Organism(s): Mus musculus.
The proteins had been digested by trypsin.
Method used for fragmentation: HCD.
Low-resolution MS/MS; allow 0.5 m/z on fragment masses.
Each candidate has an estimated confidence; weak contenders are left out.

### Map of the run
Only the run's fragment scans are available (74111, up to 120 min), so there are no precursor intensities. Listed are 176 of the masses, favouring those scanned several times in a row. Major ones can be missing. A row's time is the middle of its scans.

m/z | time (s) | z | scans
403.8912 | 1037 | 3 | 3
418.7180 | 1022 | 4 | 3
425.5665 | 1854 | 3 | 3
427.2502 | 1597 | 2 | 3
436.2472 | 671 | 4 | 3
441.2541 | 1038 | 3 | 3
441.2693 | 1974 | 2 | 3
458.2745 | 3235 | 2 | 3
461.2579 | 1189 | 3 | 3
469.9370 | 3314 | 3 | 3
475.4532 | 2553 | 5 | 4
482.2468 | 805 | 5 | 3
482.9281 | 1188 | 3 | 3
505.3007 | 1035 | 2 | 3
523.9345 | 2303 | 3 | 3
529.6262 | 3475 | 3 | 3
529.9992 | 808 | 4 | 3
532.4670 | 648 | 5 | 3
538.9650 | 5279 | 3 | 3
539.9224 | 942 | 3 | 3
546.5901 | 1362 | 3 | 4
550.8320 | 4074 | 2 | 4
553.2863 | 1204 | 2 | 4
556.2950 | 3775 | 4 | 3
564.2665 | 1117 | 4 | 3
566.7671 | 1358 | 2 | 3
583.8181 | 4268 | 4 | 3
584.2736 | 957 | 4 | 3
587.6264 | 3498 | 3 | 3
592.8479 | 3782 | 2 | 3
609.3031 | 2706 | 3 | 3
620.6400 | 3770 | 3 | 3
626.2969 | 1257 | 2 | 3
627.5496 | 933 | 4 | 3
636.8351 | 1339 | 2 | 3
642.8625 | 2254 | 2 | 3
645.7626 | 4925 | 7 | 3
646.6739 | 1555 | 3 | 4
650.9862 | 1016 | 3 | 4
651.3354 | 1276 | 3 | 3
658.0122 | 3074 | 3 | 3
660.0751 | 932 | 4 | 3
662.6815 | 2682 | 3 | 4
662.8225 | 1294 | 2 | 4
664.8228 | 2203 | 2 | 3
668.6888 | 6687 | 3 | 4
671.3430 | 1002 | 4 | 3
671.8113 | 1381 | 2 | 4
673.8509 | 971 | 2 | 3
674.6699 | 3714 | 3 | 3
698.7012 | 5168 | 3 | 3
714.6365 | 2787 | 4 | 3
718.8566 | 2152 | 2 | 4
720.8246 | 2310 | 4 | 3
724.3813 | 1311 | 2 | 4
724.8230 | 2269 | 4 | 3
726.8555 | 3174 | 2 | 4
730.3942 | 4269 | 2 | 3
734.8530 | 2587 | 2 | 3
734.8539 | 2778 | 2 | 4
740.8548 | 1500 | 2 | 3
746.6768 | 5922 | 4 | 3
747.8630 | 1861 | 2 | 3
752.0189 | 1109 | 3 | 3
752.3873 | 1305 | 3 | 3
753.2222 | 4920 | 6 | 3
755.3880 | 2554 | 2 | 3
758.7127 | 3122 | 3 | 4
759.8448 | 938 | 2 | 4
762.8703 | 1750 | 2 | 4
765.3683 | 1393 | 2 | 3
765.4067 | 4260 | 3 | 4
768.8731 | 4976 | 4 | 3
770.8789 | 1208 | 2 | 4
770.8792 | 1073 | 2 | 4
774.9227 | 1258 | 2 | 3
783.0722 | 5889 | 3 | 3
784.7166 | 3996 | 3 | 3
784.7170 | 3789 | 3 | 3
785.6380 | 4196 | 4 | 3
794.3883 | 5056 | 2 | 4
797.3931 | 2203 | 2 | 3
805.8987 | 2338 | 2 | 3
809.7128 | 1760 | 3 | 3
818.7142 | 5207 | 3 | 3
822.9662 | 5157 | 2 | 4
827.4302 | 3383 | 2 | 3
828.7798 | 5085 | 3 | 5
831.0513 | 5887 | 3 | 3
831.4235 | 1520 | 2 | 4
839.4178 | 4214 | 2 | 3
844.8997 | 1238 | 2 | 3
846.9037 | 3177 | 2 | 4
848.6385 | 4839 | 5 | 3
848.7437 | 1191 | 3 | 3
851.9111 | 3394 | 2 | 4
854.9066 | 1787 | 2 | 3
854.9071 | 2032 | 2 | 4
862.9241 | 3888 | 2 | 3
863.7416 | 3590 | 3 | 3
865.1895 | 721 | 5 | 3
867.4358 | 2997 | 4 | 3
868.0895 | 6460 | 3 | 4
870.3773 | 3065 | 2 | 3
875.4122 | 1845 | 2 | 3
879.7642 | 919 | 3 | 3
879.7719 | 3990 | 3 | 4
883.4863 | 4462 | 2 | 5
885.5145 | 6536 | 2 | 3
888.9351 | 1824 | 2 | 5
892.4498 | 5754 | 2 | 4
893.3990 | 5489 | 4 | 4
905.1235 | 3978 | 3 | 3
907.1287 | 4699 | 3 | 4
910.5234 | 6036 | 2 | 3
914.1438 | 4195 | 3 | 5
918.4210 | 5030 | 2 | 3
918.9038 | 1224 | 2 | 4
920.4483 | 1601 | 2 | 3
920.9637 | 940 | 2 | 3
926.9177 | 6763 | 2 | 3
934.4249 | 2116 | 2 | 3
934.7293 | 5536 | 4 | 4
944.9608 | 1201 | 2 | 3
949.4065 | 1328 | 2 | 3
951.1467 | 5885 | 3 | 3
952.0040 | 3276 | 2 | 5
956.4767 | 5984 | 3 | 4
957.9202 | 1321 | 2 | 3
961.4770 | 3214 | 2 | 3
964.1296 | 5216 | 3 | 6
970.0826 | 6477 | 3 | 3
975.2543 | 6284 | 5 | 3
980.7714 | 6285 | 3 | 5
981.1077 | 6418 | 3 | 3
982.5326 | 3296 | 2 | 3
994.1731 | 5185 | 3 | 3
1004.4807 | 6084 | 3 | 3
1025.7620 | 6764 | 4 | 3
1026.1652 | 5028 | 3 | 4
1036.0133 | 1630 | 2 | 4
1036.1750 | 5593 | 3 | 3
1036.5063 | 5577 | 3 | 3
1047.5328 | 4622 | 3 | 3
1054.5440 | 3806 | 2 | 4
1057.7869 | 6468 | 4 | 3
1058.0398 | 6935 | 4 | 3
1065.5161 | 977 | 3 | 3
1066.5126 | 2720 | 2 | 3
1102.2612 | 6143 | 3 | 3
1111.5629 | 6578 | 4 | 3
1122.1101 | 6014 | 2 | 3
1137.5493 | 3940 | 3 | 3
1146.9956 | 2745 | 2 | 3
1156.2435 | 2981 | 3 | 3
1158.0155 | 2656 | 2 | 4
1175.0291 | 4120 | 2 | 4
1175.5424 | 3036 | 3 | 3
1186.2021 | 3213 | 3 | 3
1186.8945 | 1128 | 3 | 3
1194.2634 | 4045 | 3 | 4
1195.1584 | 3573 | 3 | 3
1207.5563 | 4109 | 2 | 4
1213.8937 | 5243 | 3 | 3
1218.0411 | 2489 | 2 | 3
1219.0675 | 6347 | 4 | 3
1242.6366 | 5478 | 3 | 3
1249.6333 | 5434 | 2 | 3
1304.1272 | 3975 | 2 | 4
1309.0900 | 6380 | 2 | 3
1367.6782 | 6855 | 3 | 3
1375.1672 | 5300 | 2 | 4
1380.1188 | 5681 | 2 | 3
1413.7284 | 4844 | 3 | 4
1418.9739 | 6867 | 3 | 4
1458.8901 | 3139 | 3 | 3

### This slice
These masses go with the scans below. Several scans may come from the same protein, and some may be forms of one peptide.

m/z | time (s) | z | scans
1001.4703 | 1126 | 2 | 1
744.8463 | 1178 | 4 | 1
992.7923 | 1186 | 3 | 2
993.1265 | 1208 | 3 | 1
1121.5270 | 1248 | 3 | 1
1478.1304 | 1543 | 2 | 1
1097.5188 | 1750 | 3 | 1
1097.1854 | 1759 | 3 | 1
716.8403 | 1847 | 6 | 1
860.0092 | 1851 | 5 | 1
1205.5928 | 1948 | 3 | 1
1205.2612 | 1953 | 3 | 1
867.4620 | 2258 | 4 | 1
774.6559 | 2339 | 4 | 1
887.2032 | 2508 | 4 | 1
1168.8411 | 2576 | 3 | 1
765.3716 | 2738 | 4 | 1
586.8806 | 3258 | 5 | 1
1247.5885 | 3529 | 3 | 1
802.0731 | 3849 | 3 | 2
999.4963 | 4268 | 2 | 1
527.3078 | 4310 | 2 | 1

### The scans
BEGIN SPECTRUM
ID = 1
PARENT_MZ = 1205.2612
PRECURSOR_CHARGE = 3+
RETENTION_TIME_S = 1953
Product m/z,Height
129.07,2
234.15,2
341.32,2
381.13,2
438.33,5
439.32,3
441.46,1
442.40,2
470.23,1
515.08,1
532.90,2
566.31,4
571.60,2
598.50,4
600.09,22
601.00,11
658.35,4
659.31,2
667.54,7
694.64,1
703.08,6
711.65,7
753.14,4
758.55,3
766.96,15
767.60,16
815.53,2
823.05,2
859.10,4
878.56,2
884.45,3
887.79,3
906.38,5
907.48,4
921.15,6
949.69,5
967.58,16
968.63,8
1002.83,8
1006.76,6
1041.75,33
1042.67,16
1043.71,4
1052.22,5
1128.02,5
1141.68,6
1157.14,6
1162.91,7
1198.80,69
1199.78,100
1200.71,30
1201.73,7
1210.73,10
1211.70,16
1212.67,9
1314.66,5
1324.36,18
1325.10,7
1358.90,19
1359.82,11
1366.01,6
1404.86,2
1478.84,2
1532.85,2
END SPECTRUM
Peptide call: ALREKGPSQPPTAAQPSGPVNMEETRPEGGYFSK (99%)
Fragment matches:
234.15  y2
381.13  y3
658.35  y6
884.45  y8
1141.68  y10
823.05  y14++
921.15  y16++
1041.75  y19++
1324.36  y25++
341.32  b3
470.23  b4
598.50  b5
967.58  b9
667.54  b13++
1404.86  b14
703.08  b14++
1532.85  b15
766.96  b15++
815.53  b16++
887.79  b18++
1366.01  b26++
659.31  y6 M+1
968.63  b9 M+1

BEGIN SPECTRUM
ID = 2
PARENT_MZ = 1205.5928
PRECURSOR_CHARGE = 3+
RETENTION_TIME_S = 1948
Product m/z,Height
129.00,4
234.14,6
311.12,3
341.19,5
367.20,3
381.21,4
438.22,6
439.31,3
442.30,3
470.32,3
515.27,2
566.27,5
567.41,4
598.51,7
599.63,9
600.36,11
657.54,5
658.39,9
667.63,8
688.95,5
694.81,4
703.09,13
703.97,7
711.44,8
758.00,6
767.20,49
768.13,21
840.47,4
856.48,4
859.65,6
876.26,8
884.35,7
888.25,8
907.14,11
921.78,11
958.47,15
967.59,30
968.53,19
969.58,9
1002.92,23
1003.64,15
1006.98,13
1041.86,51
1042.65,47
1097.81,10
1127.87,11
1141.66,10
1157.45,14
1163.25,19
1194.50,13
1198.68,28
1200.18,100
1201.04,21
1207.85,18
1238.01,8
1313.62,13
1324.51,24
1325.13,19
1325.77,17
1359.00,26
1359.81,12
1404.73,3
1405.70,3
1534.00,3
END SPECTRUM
Peptide call: ALREKGPSQPPTAAQ(deam)PSGPVNMEETRPEGGYFSK (45%); or ALREKGPSQPPTAAQPSGPVN(deam)MEETRPEGGYFSK (15%); or ALREKGPSQ(deam)PPTAAQPSGPVNMEETRPEGGYFSK (15%)
The site of the modification is ambiguous.
Fragment matches (top candidate):
234.14  y2
381.21  y3
658.39  y6
884.35  y8
1041.86  y19++
694.81  y19+++
1324.51  y25++
341.19  b3
470.32  b4
598.51  b5
967.59  b9
667.63  b13++
1404.73  b14
703.09  b14++
1534.00  b15
767.20  b15++
859.65  b17++
888.25  b18++
1405.70  b27-H2O++
442.30  a4
1141.66  y10 or y21++
968.53  b9 M+1

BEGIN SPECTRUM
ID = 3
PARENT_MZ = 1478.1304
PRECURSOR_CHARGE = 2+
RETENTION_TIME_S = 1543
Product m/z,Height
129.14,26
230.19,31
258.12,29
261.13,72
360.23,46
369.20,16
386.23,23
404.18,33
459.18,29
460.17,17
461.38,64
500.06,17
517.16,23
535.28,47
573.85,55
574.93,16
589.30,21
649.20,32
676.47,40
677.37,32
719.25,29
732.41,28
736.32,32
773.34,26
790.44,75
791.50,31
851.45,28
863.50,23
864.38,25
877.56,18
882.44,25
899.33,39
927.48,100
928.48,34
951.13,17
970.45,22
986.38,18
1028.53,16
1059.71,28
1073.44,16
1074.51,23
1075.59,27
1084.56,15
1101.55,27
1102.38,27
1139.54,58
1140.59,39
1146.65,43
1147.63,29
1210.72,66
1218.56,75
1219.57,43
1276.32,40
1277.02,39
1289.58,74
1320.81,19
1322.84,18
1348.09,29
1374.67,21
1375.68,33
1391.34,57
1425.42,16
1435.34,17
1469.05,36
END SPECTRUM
Peptide call: none found

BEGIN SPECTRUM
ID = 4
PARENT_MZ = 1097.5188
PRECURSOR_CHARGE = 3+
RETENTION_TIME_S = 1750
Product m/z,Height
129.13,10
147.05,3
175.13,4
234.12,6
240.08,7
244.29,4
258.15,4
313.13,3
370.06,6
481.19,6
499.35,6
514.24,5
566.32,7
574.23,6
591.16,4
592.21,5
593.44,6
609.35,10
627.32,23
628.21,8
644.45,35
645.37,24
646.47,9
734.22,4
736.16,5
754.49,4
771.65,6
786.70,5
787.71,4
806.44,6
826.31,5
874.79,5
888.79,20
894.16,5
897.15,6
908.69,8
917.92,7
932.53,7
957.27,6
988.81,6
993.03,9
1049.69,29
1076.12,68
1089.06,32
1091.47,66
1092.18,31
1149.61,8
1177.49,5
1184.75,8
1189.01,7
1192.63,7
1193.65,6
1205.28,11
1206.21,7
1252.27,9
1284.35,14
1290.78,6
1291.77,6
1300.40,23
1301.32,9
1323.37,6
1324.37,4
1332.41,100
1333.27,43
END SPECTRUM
Peptide call: EKGPSQPPTAAQPSGPVNM(ox)EETRPEGGYFSK selected as M+1 (70%); or EKGPSQPPTAAQ(deam)PSGPVNM(ox)EETRPEGGYFSK (10%)
Either deamidation, or the instrument picked a heavier isotope.
Fragment matches (top candidate):
147.05  y1
234.12  y2
1049.69  y19++
1184.75  y22++
1332.41  y25++
888.79  y25+++
258.15  b2
499.35  b5
627.32  b6
1192.63  b12
1252.27  b24++
129.13  y1-H2O
240.08  b2-H2O
481.19  b5-H2O
609.35  b6-H2O
1091.47  p-H2O+++
628.21  b6 M+1
1193.65  b12 M+1

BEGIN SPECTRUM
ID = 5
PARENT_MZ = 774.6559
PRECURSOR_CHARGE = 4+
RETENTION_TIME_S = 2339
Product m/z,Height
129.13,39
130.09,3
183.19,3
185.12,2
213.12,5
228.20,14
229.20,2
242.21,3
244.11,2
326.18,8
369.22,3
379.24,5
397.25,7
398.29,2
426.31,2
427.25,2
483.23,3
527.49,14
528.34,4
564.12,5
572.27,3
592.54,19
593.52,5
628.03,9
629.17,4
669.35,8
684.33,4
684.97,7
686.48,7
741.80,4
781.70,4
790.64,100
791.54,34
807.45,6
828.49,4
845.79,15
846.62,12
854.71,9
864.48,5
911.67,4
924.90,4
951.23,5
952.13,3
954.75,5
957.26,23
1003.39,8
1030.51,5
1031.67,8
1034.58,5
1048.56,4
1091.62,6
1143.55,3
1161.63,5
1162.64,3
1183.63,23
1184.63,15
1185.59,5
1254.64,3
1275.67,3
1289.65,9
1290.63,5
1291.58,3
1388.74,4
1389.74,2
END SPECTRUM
Peptide call: VKPPPSPTTEGPSLQPDLAPEEAAGTQRPK (99%)
Fragment matches:
244.11  y2
379.24  y7++
828.49  y8
1183.63  y11
592.54  y11++
1254.64  y12
628.03  y12++
790.64  y15++
527.49  y15+++
854.71  y16++
954.75  y18++
1031.67  y20++
228.20  b2
1034.58  b10
1091.62  b11
1275.67  b13
1388.74  b14
807.45  b16++
957.26  b19++
129.13  y1-H2O
669.35  y6-NH3 or y19+++
845.79  y16-H2O++ or y16-NH3++
1184.63  y11 M+1
1389.74  b14 M+1

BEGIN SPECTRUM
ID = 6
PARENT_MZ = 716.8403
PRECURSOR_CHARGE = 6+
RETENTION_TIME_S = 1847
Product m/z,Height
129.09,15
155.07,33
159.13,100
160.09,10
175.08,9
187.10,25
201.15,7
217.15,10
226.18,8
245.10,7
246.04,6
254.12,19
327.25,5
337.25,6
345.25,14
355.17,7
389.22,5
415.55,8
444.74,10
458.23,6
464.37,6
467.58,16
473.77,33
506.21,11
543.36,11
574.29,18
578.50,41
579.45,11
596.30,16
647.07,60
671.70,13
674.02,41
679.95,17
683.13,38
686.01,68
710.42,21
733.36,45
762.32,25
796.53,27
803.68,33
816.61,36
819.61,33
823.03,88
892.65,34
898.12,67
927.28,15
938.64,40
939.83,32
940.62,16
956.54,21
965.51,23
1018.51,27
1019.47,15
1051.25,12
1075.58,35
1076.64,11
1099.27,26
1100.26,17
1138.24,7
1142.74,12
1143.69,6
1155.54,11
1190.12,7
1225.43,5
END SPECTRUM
Peptide call: SVPGVTSTPHSKDHSSPFYSPSHN(deam)GLLADHHESLDNDVAR (40%); or SVPGVTSTPHSKDHSSPFYSPSHNGLLADHHESLDNDVAR selected as M+1 (10%)
Either deamidation, or the instrument picked a heavier isotope.
Fragment matches (top candidate):
175.08  y1
345.25  y3
574.29  y5
1018.51  y9
1155.54  y10
578.50  y10++
796.53  y14++
1051.25  y19++
898.12  y24+++
927.28  y25+++
1190.12  y32+++
187.10  b2
327.25  y3-H2O
159.13  a2
647.07  y11++ or b13++
1019.47  y9 M+1

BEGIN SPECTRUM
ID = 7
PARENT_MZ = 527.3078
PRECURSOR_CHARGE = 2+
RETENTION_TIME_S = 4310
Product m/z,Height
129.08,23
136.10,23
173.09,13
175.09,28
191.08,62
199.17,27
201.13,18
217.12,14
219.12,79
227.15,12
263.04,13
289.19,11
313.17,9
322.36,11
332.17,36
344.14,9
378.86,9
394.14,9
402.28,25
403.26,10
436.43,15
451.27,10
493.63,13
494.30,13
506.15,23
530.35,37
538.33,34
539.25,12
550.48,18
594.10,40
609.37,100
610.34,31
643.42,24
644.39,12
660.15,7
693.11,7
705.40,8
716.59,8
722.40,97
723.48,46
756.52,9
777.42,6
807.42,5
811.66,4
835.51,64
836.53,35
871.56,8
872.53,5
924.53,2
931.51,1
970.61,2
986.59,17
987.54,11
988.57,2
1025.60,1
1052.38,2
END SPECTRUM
Peptide call: AFLLASYLR (99%)
Fragment matches:
175.09  y1
451.27  y3
538.33  y4
609.37  y5
722.40  y6
835.51  y7
219.12  b2
332.17  b3
705.40  y6-NH3
201.13  b2-H2O
191.08  a2
136.10  imm. Y
539.25  y4 M+1
610.34  y5 M+1
723.48  y6 M+1
836.53  y7 M+1

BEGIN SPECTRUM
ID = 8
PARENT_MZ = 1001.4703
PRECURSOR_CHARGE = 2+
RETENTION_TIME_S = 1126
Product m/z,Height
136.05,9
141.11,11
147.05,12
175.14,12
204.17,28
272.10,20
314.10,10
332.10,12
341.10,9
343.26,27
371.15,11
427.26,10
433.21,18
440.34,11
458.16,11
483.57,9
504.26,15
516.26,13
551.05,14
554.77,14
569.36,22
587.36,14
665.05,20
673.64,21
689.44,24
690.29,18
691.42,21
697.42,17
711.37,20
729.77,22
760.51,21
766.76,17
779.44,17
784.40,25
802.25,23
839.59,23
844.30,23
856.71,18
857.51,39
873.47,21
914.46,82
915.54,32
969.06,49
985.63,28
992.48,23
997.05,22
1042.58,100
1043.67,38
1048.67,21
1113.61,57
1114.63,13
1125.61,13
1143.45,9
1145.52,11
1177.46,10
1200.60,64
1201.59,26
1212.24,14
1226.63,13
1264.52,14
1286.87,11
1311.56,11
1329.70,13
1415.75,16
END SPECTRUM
Peptide call: APCVSESQSAGAGPANAATQGK (99%)
Fragment matches:
147.05  y1
204.17  y2
332.10  y3
433.21  y4
504.26  y5
689.44  y7
760.51  y8
857.51  y9
914.46  y10
985.63  y11
1042.58  y12
1113.61  y13
1200.60  y14
665.05  y15++
1415.75  y16
272.10  b3
371.15  b4
458.16  b5
587.36  b6
802.25  b8
1145.52  b13
569.36  b6-H2O
784.40  b8-H2O
141.11  a2
343.26  a4
992.48  p-H2O++
915.54  y10 M+1
1043.67  y12 M+1
1114.63  y13 M+1
1201.59  y14 M+1

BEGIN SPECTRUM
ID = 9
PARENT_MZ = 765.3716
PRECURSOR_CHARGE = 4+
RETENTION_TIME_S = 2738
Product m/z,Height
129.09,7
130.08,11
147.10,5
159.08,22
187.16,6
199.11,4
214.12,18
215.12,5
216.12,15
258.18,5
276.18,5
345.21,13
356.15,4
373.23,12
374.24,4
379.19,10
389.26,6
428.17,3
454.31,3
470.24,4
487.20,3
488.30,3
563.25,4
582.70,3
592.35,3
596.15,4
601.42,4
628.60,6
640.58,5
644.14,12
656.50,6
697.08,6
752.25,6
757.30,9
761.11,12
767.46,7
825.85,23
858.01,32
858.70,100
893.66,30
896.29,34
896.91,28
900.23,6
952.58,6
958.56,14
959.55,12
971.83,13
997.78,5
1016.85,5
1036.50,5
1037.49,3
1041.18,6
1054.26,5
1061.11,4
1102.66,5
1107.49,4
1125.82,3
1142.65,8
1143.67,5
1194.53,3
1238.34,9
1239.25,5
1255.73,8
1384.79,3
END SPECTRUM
Peptide call: WWNPPQEKTIEEQLDEEHLESHRK (99%)
Fragment matches:
147.10  y1
656.50  y5
1061.11  y17++
1125.82  y18++
1238.34  y20++
858.01  y21+++
896.29  y22+++
958.56  y23+++
373.23  b2
487.20  b3
971.83  b23+++
129.09  y1-H2O
130.08  y1-NH3
345.21  a2
825.85  y13++ or y20+++
159.08  imm. W
374.24  b2 M+1

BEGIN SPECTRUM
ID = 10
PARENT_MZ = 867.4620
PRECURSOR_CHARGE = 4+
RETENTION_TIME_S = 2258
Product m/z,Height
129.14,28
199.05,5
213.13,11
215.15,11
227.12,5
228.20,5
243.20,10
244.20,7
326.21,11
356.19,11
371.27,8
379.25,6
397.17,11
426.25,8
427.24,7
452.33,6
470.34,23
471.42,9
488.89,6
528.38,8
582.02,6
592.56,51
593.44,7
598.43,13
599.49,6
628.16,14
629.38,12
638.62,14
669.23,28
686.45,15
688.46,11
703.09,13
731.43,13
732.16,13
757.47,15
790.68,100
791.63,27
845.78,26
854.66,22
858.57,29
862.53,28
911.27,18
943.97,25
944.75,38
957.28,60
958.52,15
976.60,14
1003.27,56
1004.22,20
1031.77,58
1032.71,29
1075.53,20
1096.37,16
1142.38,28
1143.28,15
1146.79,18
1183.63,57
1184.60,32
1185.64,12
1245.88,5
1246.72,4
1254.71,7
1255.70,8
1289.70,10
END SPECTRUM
Peptide call: IEKVKPPPSPTTEGPSLQPDLAPEEAAGTQRPK selected as M+1 (90%)
Fragment matches:
528.38  y4
686.45  y6
757.47  y7
379.25  y7++
1183.63  y11
592.56  y11++
1254.71  y12
628.16  y12++
790.68  y15++
854.66  y16++
911.27  y17++
1003.27  y19++
1031.77  y20++
1096.37  y21++
1146.79  y22++
1245.88  y24++
1075.53  y31+++
243.20  b2
371.27  b3
470.34  b4
598.43  b5
976.60  b9
488.89  b9++
638.62  b12++
703.09  b13++
943.97  b18++
1142.38  b22++
129.14  y1-H2O
227.12  y2-NH3
452.33  b4-H2O
215.15  a2
669.23  y19+++ or y6-NH3
731.43  b14++ or y21+++
957.28  y9 or y28+++
471.42  b4 M+1
599.49  b5 M+1
1184.60  y11 M+1

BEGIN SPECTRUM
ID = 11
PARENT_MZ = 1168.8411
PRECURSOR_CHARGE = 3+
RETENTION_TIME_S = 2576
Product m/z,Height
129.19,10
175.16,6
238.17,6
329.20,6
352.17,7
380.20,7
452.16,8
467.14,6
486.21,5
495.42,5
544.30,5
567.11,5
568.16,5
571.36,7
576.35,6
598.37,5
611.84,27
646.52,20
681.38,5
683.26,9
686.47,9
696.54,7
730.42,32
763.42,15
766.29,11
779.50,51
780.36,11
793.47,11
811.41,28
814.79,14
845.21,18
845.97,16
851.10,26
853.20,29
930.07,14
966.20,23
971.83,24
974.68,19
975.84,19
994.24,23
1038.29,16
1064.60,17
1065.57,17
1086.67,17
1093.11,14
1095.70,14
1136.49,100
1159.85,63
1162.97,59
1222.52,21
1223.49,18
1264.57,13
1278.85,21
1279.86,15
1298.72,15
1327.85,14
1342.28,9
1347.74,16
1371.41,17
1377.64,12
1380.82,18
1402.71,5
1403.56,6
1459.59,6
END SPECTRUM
Peptide call: ANGHSTDQPQDLLGNSLQAPAS(ph)PSSSTSSHCSSR (98%)
Fragment matches:
175.16  y1
452.16  y4
763.42  y7
1038.29  y10
1222.52  y12
611.84  y12++
779.50  y15++
814.79  y16++
1064.60  y21++
1347.74  y26++
380.20  b4
467.14  b5
683.26  b7
811.41  b8
576.35  b11++
1264.57  b12
1377.64  b13
974.68  b19++
571.36  y5-H2O
646.52  y13-H3PO4++
1459.59  y15-H3PO4
730.42  y15-H3PO4++
1298.72  y26-H3PO4++
1402.71  y27-H2O++
793.47  b8-H2O
1093.11  b22-H3PO4++
352.17  a4
930.07  y19-H3PO4++ or b18-H2O++
1371.41  y13-H2O or b27++
1136.49  p-H3PO4+++
1162.97  p-H2O+++
1223.49  y12 M+1

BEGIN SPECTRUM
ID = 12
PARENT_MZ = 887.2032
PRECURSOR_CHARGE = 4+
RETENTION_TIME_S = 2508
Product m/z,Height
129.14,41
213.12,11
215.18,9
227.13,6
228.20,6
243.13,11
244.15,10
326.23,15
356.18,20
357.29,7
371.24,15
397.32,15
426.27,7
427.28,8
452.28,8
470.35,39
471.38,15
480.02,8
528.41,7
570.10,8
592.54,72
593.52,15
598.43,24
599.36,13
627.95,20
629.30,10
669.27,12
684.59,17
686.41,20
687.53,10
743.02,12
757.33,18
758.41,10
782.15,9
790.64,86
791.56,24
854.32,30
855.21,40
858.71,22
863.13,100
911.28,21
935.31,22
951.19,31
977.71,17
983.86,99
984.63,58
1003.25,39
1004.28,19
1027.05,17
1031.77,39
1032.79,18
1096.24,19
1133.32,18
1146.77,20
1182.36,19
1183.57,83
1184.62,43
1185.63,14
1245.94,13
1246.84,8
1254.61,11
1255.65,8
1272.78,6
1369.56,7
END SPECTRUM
Peptide call: none found

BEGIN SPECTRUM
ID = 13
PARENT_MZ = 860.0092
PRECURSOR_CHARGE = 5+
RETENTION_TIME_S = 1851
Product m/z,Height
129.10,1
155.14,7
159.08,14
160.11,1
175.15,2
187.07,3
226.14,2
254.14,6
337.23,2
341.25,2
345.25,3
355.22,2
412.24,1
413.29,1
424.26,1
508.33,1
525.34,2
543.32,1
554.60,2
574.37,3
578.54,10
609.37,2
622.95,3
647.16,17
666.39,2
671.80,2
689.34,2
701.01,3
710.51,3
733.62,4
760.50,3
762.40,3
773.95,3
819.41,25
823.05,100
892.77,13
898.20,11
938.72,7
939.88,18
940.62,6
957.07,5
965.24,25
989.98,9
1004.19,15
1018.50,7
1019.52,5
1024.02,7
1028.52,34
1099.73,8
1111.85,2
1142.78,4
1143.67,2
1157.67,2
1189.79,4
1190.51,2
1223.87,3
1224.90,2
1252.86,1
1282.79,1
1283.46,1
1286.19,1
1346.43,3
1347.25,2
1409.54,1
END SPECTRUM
Peptide call: SVPGVTSTPHSKDHSSPFYSPSHNGLLADHHESLDNDVAR selected as M+1 (45%); or SVPGVTSTPHSKDHSSPFYSPSHN(deam)GLLADHHESLDNDVAR (30%)
Either deamidation, or the instrument picked a heavier isotope.
Fragment matches (top candidate):
345.25  y3
574.37  y5
1018.50  y9
578.54  y10++
938.72  y17++
1142.78  y21++
1346.43  y24++
898.20  y24+++
1189.79  y32+++
187.07  b2
939.88  b27+++
159.08  a2
647.16  y11++ or b13++
1019.52  y9 M+1

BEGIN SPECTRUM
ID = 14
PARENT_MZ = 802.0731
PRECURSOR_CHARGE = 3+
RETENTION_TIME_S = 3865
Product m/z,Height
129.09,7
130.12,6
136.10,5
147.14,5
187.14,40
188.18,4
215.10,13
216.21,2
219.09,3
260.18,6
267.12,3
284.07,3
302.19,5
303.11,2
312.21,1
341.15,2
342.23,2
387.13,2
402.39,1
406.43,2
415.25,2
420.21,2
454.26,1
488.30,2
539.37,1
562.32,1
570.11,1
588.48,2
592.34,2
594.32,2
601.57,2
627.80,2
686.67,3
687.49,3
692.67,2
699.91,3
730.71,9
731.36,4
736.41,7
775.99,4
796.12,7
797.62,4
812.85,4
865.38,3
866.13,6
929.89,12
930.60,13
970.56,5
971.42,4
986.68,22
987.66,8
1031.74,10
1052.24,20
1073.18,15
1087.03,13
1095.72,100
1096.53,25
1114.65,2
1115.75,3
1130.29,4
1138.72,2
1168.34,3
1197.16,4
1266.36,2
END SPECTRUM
Peptide call: TLSMIEEEIRAAQEREEELK (99%)
Fragment matches:
147.14  y1
260.18  y2
736.41  y12++
865.38  y14++
929.89  y15++
986.68  y16++
1052.24  y17++
1095.72  y18++
730.71  y18+++
215.10  b2
302.19  b3
1073.18  b18++
129.09  y1-H2O
284.07  b3-H2O
415.25  b4-H2O
187.14  a2
1087.03  y18-NH3++ or y18-H2O++
796.12  p-H2O+++

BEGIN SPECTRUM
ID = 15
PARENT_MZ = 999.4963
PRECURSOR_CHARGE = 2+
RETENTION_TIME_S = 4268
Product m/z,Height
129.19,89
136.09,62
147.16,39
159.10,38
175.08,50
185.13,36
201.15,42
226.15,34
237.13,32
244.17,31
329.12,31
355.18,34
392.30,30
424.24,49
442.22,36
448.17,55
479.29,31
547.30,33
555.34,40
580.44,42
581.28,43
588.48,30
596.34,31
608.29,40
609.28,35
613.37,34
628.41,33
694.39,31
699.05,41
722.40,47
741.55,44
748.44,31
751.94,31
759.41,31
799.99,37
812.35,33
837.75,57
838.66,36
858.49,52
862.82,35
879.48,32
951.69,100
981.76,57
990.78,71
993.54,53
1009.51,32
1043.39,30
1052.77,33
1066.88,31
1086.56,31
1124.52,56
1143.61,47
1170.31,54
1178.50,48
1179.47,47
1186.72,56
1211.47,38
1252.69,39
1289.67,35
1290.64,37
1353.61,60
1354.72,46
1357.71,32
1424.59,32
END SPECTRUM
Peptide call: STASLLATQESDVM(ox)VGPFK selected as M+1 (75%)
Fragment matches:
147.16  y1
448.17  y4
547.30  y5
694.39  y6
1124.52  y10
1252.69  y11
1353.61  y12
1424.59  y13
329.12  b4-H2O
442.22  b5-H2O
555.34  b6-H2O
1354.72  y12 M+1

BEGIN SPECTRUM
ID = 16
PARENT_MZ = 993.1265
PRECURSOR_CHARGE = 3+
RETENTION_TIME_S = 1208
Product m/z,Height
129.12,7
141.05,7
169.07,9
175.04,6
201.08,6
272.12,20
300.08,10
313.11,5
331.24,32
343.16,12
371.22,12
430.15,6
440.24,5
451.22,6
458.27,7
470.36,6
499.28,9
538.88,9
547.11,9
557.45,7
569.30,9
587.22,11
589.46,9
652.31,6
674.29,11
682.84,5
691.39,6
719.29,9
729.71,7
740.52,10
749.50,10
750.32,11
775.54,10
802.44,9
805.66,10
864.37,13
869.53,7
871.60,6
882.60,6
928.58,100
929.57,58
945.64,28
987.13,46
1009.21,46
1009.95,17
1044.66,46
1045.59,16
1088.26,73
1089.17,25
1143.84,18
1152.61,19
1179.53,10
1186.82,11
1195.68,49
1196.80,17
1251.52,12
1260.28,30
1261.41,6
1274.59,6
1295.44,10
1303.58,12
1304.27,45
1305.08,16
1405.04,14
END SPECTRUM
Peptide call: APCVSESQSAGAGPANAATQGKEGPYSEPSK selected as M+1 (70%); or APCVSESQSAGAGPAN(deam)AATQGKEGPYSEPSK (5%); or APCVSESQ(deam)SAGAGPANAATQGKEGPYSEPSK (5%)
Fragment matches (top candidate):
331.24  y3
864.37  y8
775.54  y15++
1009.21  y21++
1044.66  y22++
1088.26  y23++
1195.68  y25++
1260.28  y26++
1303.58  y27++
869.53  y27+++
1405.04  y29++
169.07  b2
272.12  b3
371.22  b4
458.27  b5
587.22  b6
674.29  b7
802.44  b8
750.32  b17++
928.58  b21++
129.12  y1-H2O
313.11  y3-H2O
440.24  b5-H2O
569.30  b6-H2O
141.05  a2
343.16  a4
430.15  a5
987.13  p-H2O+++

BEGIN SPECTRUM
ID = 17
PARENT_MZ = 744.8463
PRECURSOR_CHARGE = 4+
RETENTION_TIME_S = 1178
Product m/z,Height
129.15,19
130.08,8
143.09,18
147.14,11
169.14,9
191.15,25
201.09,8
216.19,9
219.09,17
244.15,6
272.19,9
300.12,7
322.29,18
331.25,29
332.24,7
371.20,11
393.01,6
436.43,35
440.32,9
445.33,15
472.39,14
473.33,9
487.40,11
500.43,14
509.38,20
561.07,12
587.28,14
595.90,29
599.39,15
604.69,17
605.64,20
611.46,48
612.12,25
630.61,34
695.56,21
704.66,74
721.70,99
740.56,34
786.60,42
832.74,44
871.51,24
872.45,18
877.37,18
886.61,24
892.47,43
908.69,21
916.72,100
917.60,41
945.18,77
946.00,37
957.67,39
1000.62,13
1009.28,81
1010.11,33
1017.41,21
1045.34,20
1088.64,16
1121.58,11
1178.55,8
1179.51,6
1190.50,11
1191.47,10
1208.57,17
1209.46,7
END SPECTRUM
Relative to scan 8, the neutral mass is about 974.43 Da heavier. Recurring here: that scan's b3, b4, b6 and y1. Shifted by that mass: that scan's y2 to 1178.55 (y11 here).
Peptide call: APCVSESQSAGAGPANAATQGKEGPYSEPSK (99%)
Fragment matches:
147.14  y1
331.25  y3
1121.58  y10
1178.55  y11
704.66  y13++
832.74  y16++
916.72  y18++
611.46  y18+++
945.18  y19++
630.61  y19+++
1009.28  y21++
169.14  b2
272.19  b3
371.20  b4
587.28  b6
1017.41  b11
509.38  b11++
129.15  y1-H2O
216.19  y2-H2O
440.32  b5-H2O
871.51  b9-H2O
244.15  a3
740.56  p-H2O++++
1179.51  y11 M+1

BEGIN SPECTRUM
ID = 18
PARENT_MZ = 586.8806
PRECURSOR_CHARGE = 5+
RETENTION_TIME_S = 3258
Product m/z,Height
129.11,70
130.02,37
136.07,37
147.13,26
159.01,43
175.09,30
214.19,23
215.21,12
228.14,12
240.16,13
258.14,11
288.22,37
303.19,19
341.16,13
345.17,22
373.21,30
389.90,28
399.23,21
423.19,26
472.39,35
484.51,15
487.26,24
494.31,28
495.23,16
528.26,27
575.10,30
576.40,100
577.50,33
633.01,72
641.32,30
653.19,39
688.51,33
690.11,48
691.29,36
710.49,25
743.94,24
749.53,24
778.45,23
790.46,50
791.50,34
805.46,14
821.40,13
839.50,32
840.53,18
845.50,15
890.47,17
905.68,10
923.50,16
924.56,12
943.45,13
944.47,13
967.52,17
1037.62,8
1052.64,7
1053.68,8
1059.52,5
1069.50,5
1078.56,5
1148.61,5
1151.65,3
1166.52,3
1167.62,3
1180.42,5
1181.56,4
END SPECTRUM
Relative to scan 9, the neutral mass is about 128.09 Da lighter. Shared peaks include that scan's b2 and b3. Shifted by that mass: that scan's y5 to 528.26 (y4 here).
Peptide call: WWNPPQEKTIEEQLDEEHLESHR (99%)
Fragment matches:
175.09  y1
399.23  y3
528.26  y4
641.32  y5
778.45  y6
389.90  y6++
1151.65  y9
576.40  y9++
633.01  y10++
373.21  b2
487.26  b3
1167.62  b9
1052.64  y17-H2O++
345.17  a2
890.47  b14++ or y7-NH3
159.01  imm. W

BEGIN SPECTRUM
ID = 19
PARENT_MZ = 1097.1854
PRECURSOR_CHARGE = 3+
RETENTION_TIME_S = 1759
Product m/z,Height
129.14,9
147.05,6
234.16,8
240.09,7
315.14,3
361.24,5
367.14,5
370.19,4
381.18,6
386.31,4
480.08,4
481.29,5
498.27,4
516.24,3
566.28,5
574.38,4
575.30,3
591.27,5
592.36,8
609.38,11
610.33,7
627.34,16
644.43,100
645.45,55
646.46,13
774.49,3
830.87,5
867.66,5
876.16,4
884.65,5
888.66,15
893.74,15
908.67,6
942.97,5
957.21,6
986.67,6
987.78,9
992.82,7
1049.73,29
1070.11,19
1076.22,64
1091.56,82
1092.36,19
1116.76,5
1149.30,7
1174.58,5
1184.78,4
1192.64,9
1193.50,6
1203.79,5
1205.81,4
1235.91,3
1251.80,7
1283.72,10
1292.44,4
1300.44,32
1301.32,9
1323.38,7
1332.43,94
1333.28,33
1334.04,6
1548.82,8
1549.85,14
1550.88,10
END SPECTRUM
Relative to scan 1, the neutral mass is about 324.23 Da lighter. Recurring here: that scan's y2 and y3. Shifted by that mass, divided by the ion's charge: scan 1's b26++ to 1203.79 (b23++ here).
Peptide call: EKGPSQPPTAAQPSGPVNM(ox)EETRPEGGYFSK (99%)
Fragment matches:
147.05  y1
234.16  y2
381.18  y3
830.87  y14++
1049.73  y19++
1149.30  y21++
1184.78  y22++
1283.72  y24++
1332.43  y25++
888.66  y25+++
315.14  b3
627.34  b6
1192.64  b12
1203.79  b23++
129.14  y1-H2O
240.09  b2-H2O
481.29  b5-H2O
609.38  b6-H2O
1174.58  b12-H2O
1091.56  p-H2O+++
1193.50  b12 M+1

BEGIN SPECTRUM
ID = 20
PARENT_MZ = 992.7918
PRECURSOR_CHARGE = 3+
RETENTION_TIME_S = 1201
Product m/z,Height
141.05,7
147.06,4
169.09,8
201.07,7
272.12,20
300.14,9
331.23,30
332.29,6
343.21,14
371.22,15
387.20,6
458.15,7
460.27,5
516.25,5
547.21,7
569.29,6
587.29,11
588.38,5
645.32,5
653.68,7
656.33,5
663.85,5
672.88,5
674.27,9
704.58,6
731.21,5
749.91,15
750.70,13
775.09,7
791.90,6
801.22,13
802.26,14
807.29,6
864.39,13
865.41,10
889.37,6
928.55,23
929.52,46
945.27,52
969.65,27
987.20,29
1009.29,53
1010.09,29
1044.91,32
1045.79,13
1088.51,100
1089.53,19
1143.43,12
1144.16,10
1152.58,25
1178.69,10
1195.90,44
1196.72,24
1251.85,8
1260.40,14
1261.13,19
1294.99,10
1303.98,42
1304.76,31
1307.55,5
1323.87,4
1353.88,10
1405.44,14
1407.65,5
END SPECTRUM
Same neutral mass as scan 17, at another charge and at about the same time. Shared peaks include that scan's b4, b6, y1, y3, y11, y13++, y19++ and y21++.
Peptide call: APCVSESQSAGAGPANAATQGKEGPYSEPSK (99%)
Fragment matches:
147.06  y1
331.23  y3
460.27  y4
547.21  y5
807.29  y7
864.39  y8
1178.69  y11
1407.65  y13
704.58  y13++
945.27  y19++
1009.29  y21++
1044.91  y22++
1195.90  y25++
1260.40  y26++
1303.98  y27++
169.09  b2
272.12  b3
371.22  b4
458.15  b5
587.29  b6
674.27  b7
802.26  b8
889.37  b9
1088.51  b12
749.91  b17++
928.55  b21++
1323.87  b28++
569.29  b6-H2O
656.33  b7-H2O
141.05  a2
343.21  a4
987.20  p-H2O+++
588.38  b6 M+1
1089.53  b12 M+1

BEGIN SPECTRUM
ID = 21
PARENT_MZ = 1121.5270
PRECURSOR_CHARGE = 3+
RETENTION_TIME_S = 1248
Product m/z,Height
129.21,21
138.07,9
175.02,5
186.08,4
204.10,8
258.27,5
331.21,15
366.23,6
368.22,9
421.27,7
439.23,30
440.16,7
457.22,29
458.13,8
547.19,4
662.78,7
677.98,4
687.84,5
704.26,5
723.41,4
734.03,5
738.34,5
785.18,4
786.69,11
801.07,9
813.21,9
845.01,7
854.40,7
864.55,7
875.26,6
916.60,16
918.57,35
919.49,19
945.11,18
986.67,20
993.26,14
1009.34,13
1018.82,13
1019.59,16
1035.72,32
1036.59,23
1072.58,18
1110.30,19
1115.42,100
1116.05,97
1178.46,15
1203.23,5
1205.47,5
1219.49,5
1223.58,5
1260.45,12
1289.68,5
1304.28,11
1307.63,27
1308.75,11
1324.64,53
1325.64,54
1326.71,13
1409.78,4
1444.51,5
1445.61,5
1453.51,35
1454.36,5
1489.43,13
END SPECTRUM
Peptide call: EQKAPCVSESQSAGAGPANAATQGKEGPYSEPSK selected as M+1 (80%); or EQKAPCVSESQSAGAGPAN(deam)AATQGKEGPYSEPSK (5%)
Either deamidation, or the instrument picked a heavier isotope.
Fragment matches (top candidate):
331.21  y3
547.19  y5
864.55  y8
993.26  y9
1178.46  y11
704.26  y13++
916.60  y18++
945.11  y19++
1009.34  y21++
1260.45  y26++
1453.51  y30++
1035.72  y32+++
258.27  b2
457.22  b4
1289.68  y12-NH3
368.22  b3-H2O
439.23  b4-H2O
738.34  b7-H2O
1019.59  b22-H2O++
1445.61  a15
1115.42  p-H2O+++
458.13  b4 M+1

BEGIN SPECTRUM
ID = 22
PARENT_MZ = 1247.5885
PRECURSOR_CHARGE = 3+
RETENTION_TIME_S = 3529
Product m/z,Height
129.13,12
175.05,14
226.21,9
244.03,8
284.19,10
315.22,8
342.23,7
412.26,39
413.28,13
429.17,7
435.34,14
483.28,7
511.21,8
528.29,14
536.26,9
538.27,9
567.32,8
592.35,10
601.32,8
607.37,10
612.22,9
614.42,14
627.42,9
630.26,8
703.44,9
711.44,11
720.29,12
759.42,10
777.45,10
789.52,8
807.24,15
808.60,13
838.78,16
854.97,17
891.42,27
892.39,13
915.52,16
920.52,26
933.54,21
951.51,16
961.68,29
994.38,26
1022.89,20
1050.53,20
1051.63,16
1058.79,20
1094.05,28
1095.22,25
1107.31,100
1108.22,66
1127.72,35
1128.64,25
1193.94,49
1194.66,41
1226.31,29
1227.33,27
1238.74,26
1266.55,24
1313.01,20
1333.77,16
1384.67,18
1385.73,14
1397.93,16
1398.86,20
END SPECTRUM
Peptide call: VGANGEVETLEQGELPPQEDSSWQKDPDYQPPAK selected as M+2 (85%)
Fragment matches:
315.22  y3
412.26  y4
703.44  y6
915.52  y8
1058.79  y18++
1107.31  y19++
961.68  y25+++
342.23  b4
528.29  b6
627.42  b7
429.17  b9++
511.21  b6-NH3
1266.55  b13-H2O
129.13  a2 or y1-H2O
413.28  y4 M+1

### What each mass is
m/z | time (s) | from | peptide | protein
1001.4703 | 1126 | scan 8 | APCVSESQSAGAGPANAATQGK | Pakap
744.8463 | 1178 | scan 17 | APCVSESQSAGAGPANAATQGKEGPYSEPSK | Pakap
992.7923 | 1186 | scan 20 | APCVSESQSAGAGPANAATQGKEGPYSEPSK | Pakap
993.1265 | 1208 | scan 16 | APCVSESQSAGAGPANAATQGKEGPYSEPSK selected as M+1 (modification uncertain) | Pakap
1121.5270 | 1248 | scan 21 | EQKAPCVSESQSAGAGPANAATQGKEGPYSEPSK selected as M+1 (uncertain) | Pakap
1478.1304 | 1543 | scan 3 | unlabelled | -
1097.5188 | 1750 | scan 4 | EKGPSQPPTAAQPSGPVNM(ox)EETRPEGGYFSK selected as M+1 (uncertain) | Pakap
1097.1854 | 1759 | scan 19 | EKGPSQPPTAAQPSGPVNM(ox)EETRPEGGYFSK | Pakap
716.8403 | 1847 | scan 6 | SVPGVTSTPHSKDHSSPFYSPSHN(deam)GLLADHHESLDNDVAR (only a guess) | Pakap, if the peptide is right
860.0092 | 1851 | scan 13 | SVPGVTSTPHSKDHSSPFYSPSHNGLLADHHESLDNDVAR selected as M+1 (only a guess) | Pakap, if the peptide is right
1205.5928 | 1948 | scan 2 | ALREKGPSQPPTAAQ(deam)PSGPVNMEETRPEGGYFSK (only a guess) | Pakap, if the peptide is right
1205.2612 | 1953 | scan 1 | ALREKGPSQPPTAAQPSGPVNMEETRPEGGYFSK | Pakap
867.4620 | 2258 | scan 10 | IEKVKPPPSPTTEGPSLQPDLAPEEAAGTQRPK selected as M+1 | Pakap
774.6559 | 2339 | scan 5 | VKPPPSPTTEGPSLQPDLAPEEAAGTQRPK | Pakap
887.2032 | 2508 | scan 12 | unlabelled | -
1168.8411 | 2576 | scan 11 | ANGHSTDQPQDLLGNSLQAPAS(ph)PSSSTSSHCSSR | Pakap
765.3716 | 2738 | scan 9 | WWNPPQEKTIEEQLDEEHLESHRK | Pakap
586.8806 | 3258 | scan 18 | WWNPPQEKTIEEQLDEEHLESHR | Pakap
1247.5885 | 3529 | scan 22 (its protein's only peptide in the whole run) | VGANGEVETLEQGELPPQEDSSWQKDPDYQPPAK selected as M+2 | Ctcf (rests on one peptide)
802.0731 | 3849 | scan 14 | TLSMIEEEIRAAQEREEELK | Pakap
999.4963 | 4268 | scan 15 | STASLLATQESDVM(ox)VGPFK selected as M+1 (uncertain) | Pakap, if the peptide is right
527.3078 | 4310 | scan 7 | AFLLASYLR | Zfp977

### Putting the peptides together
- Scans 1, 4, 5, 8, 9, 10, 11, 14, 16, 17, 18, 19, 20 and 21: 11 peptides of PALM2-AKAP2 fusion protein (Pakap, O54931). These scans cover residues 327-360, 437-460, 607-640, 866-899, 934-953 and 987-1019 of its 1089 residues. Scans 2, 6, 13 and 15 may belong here too.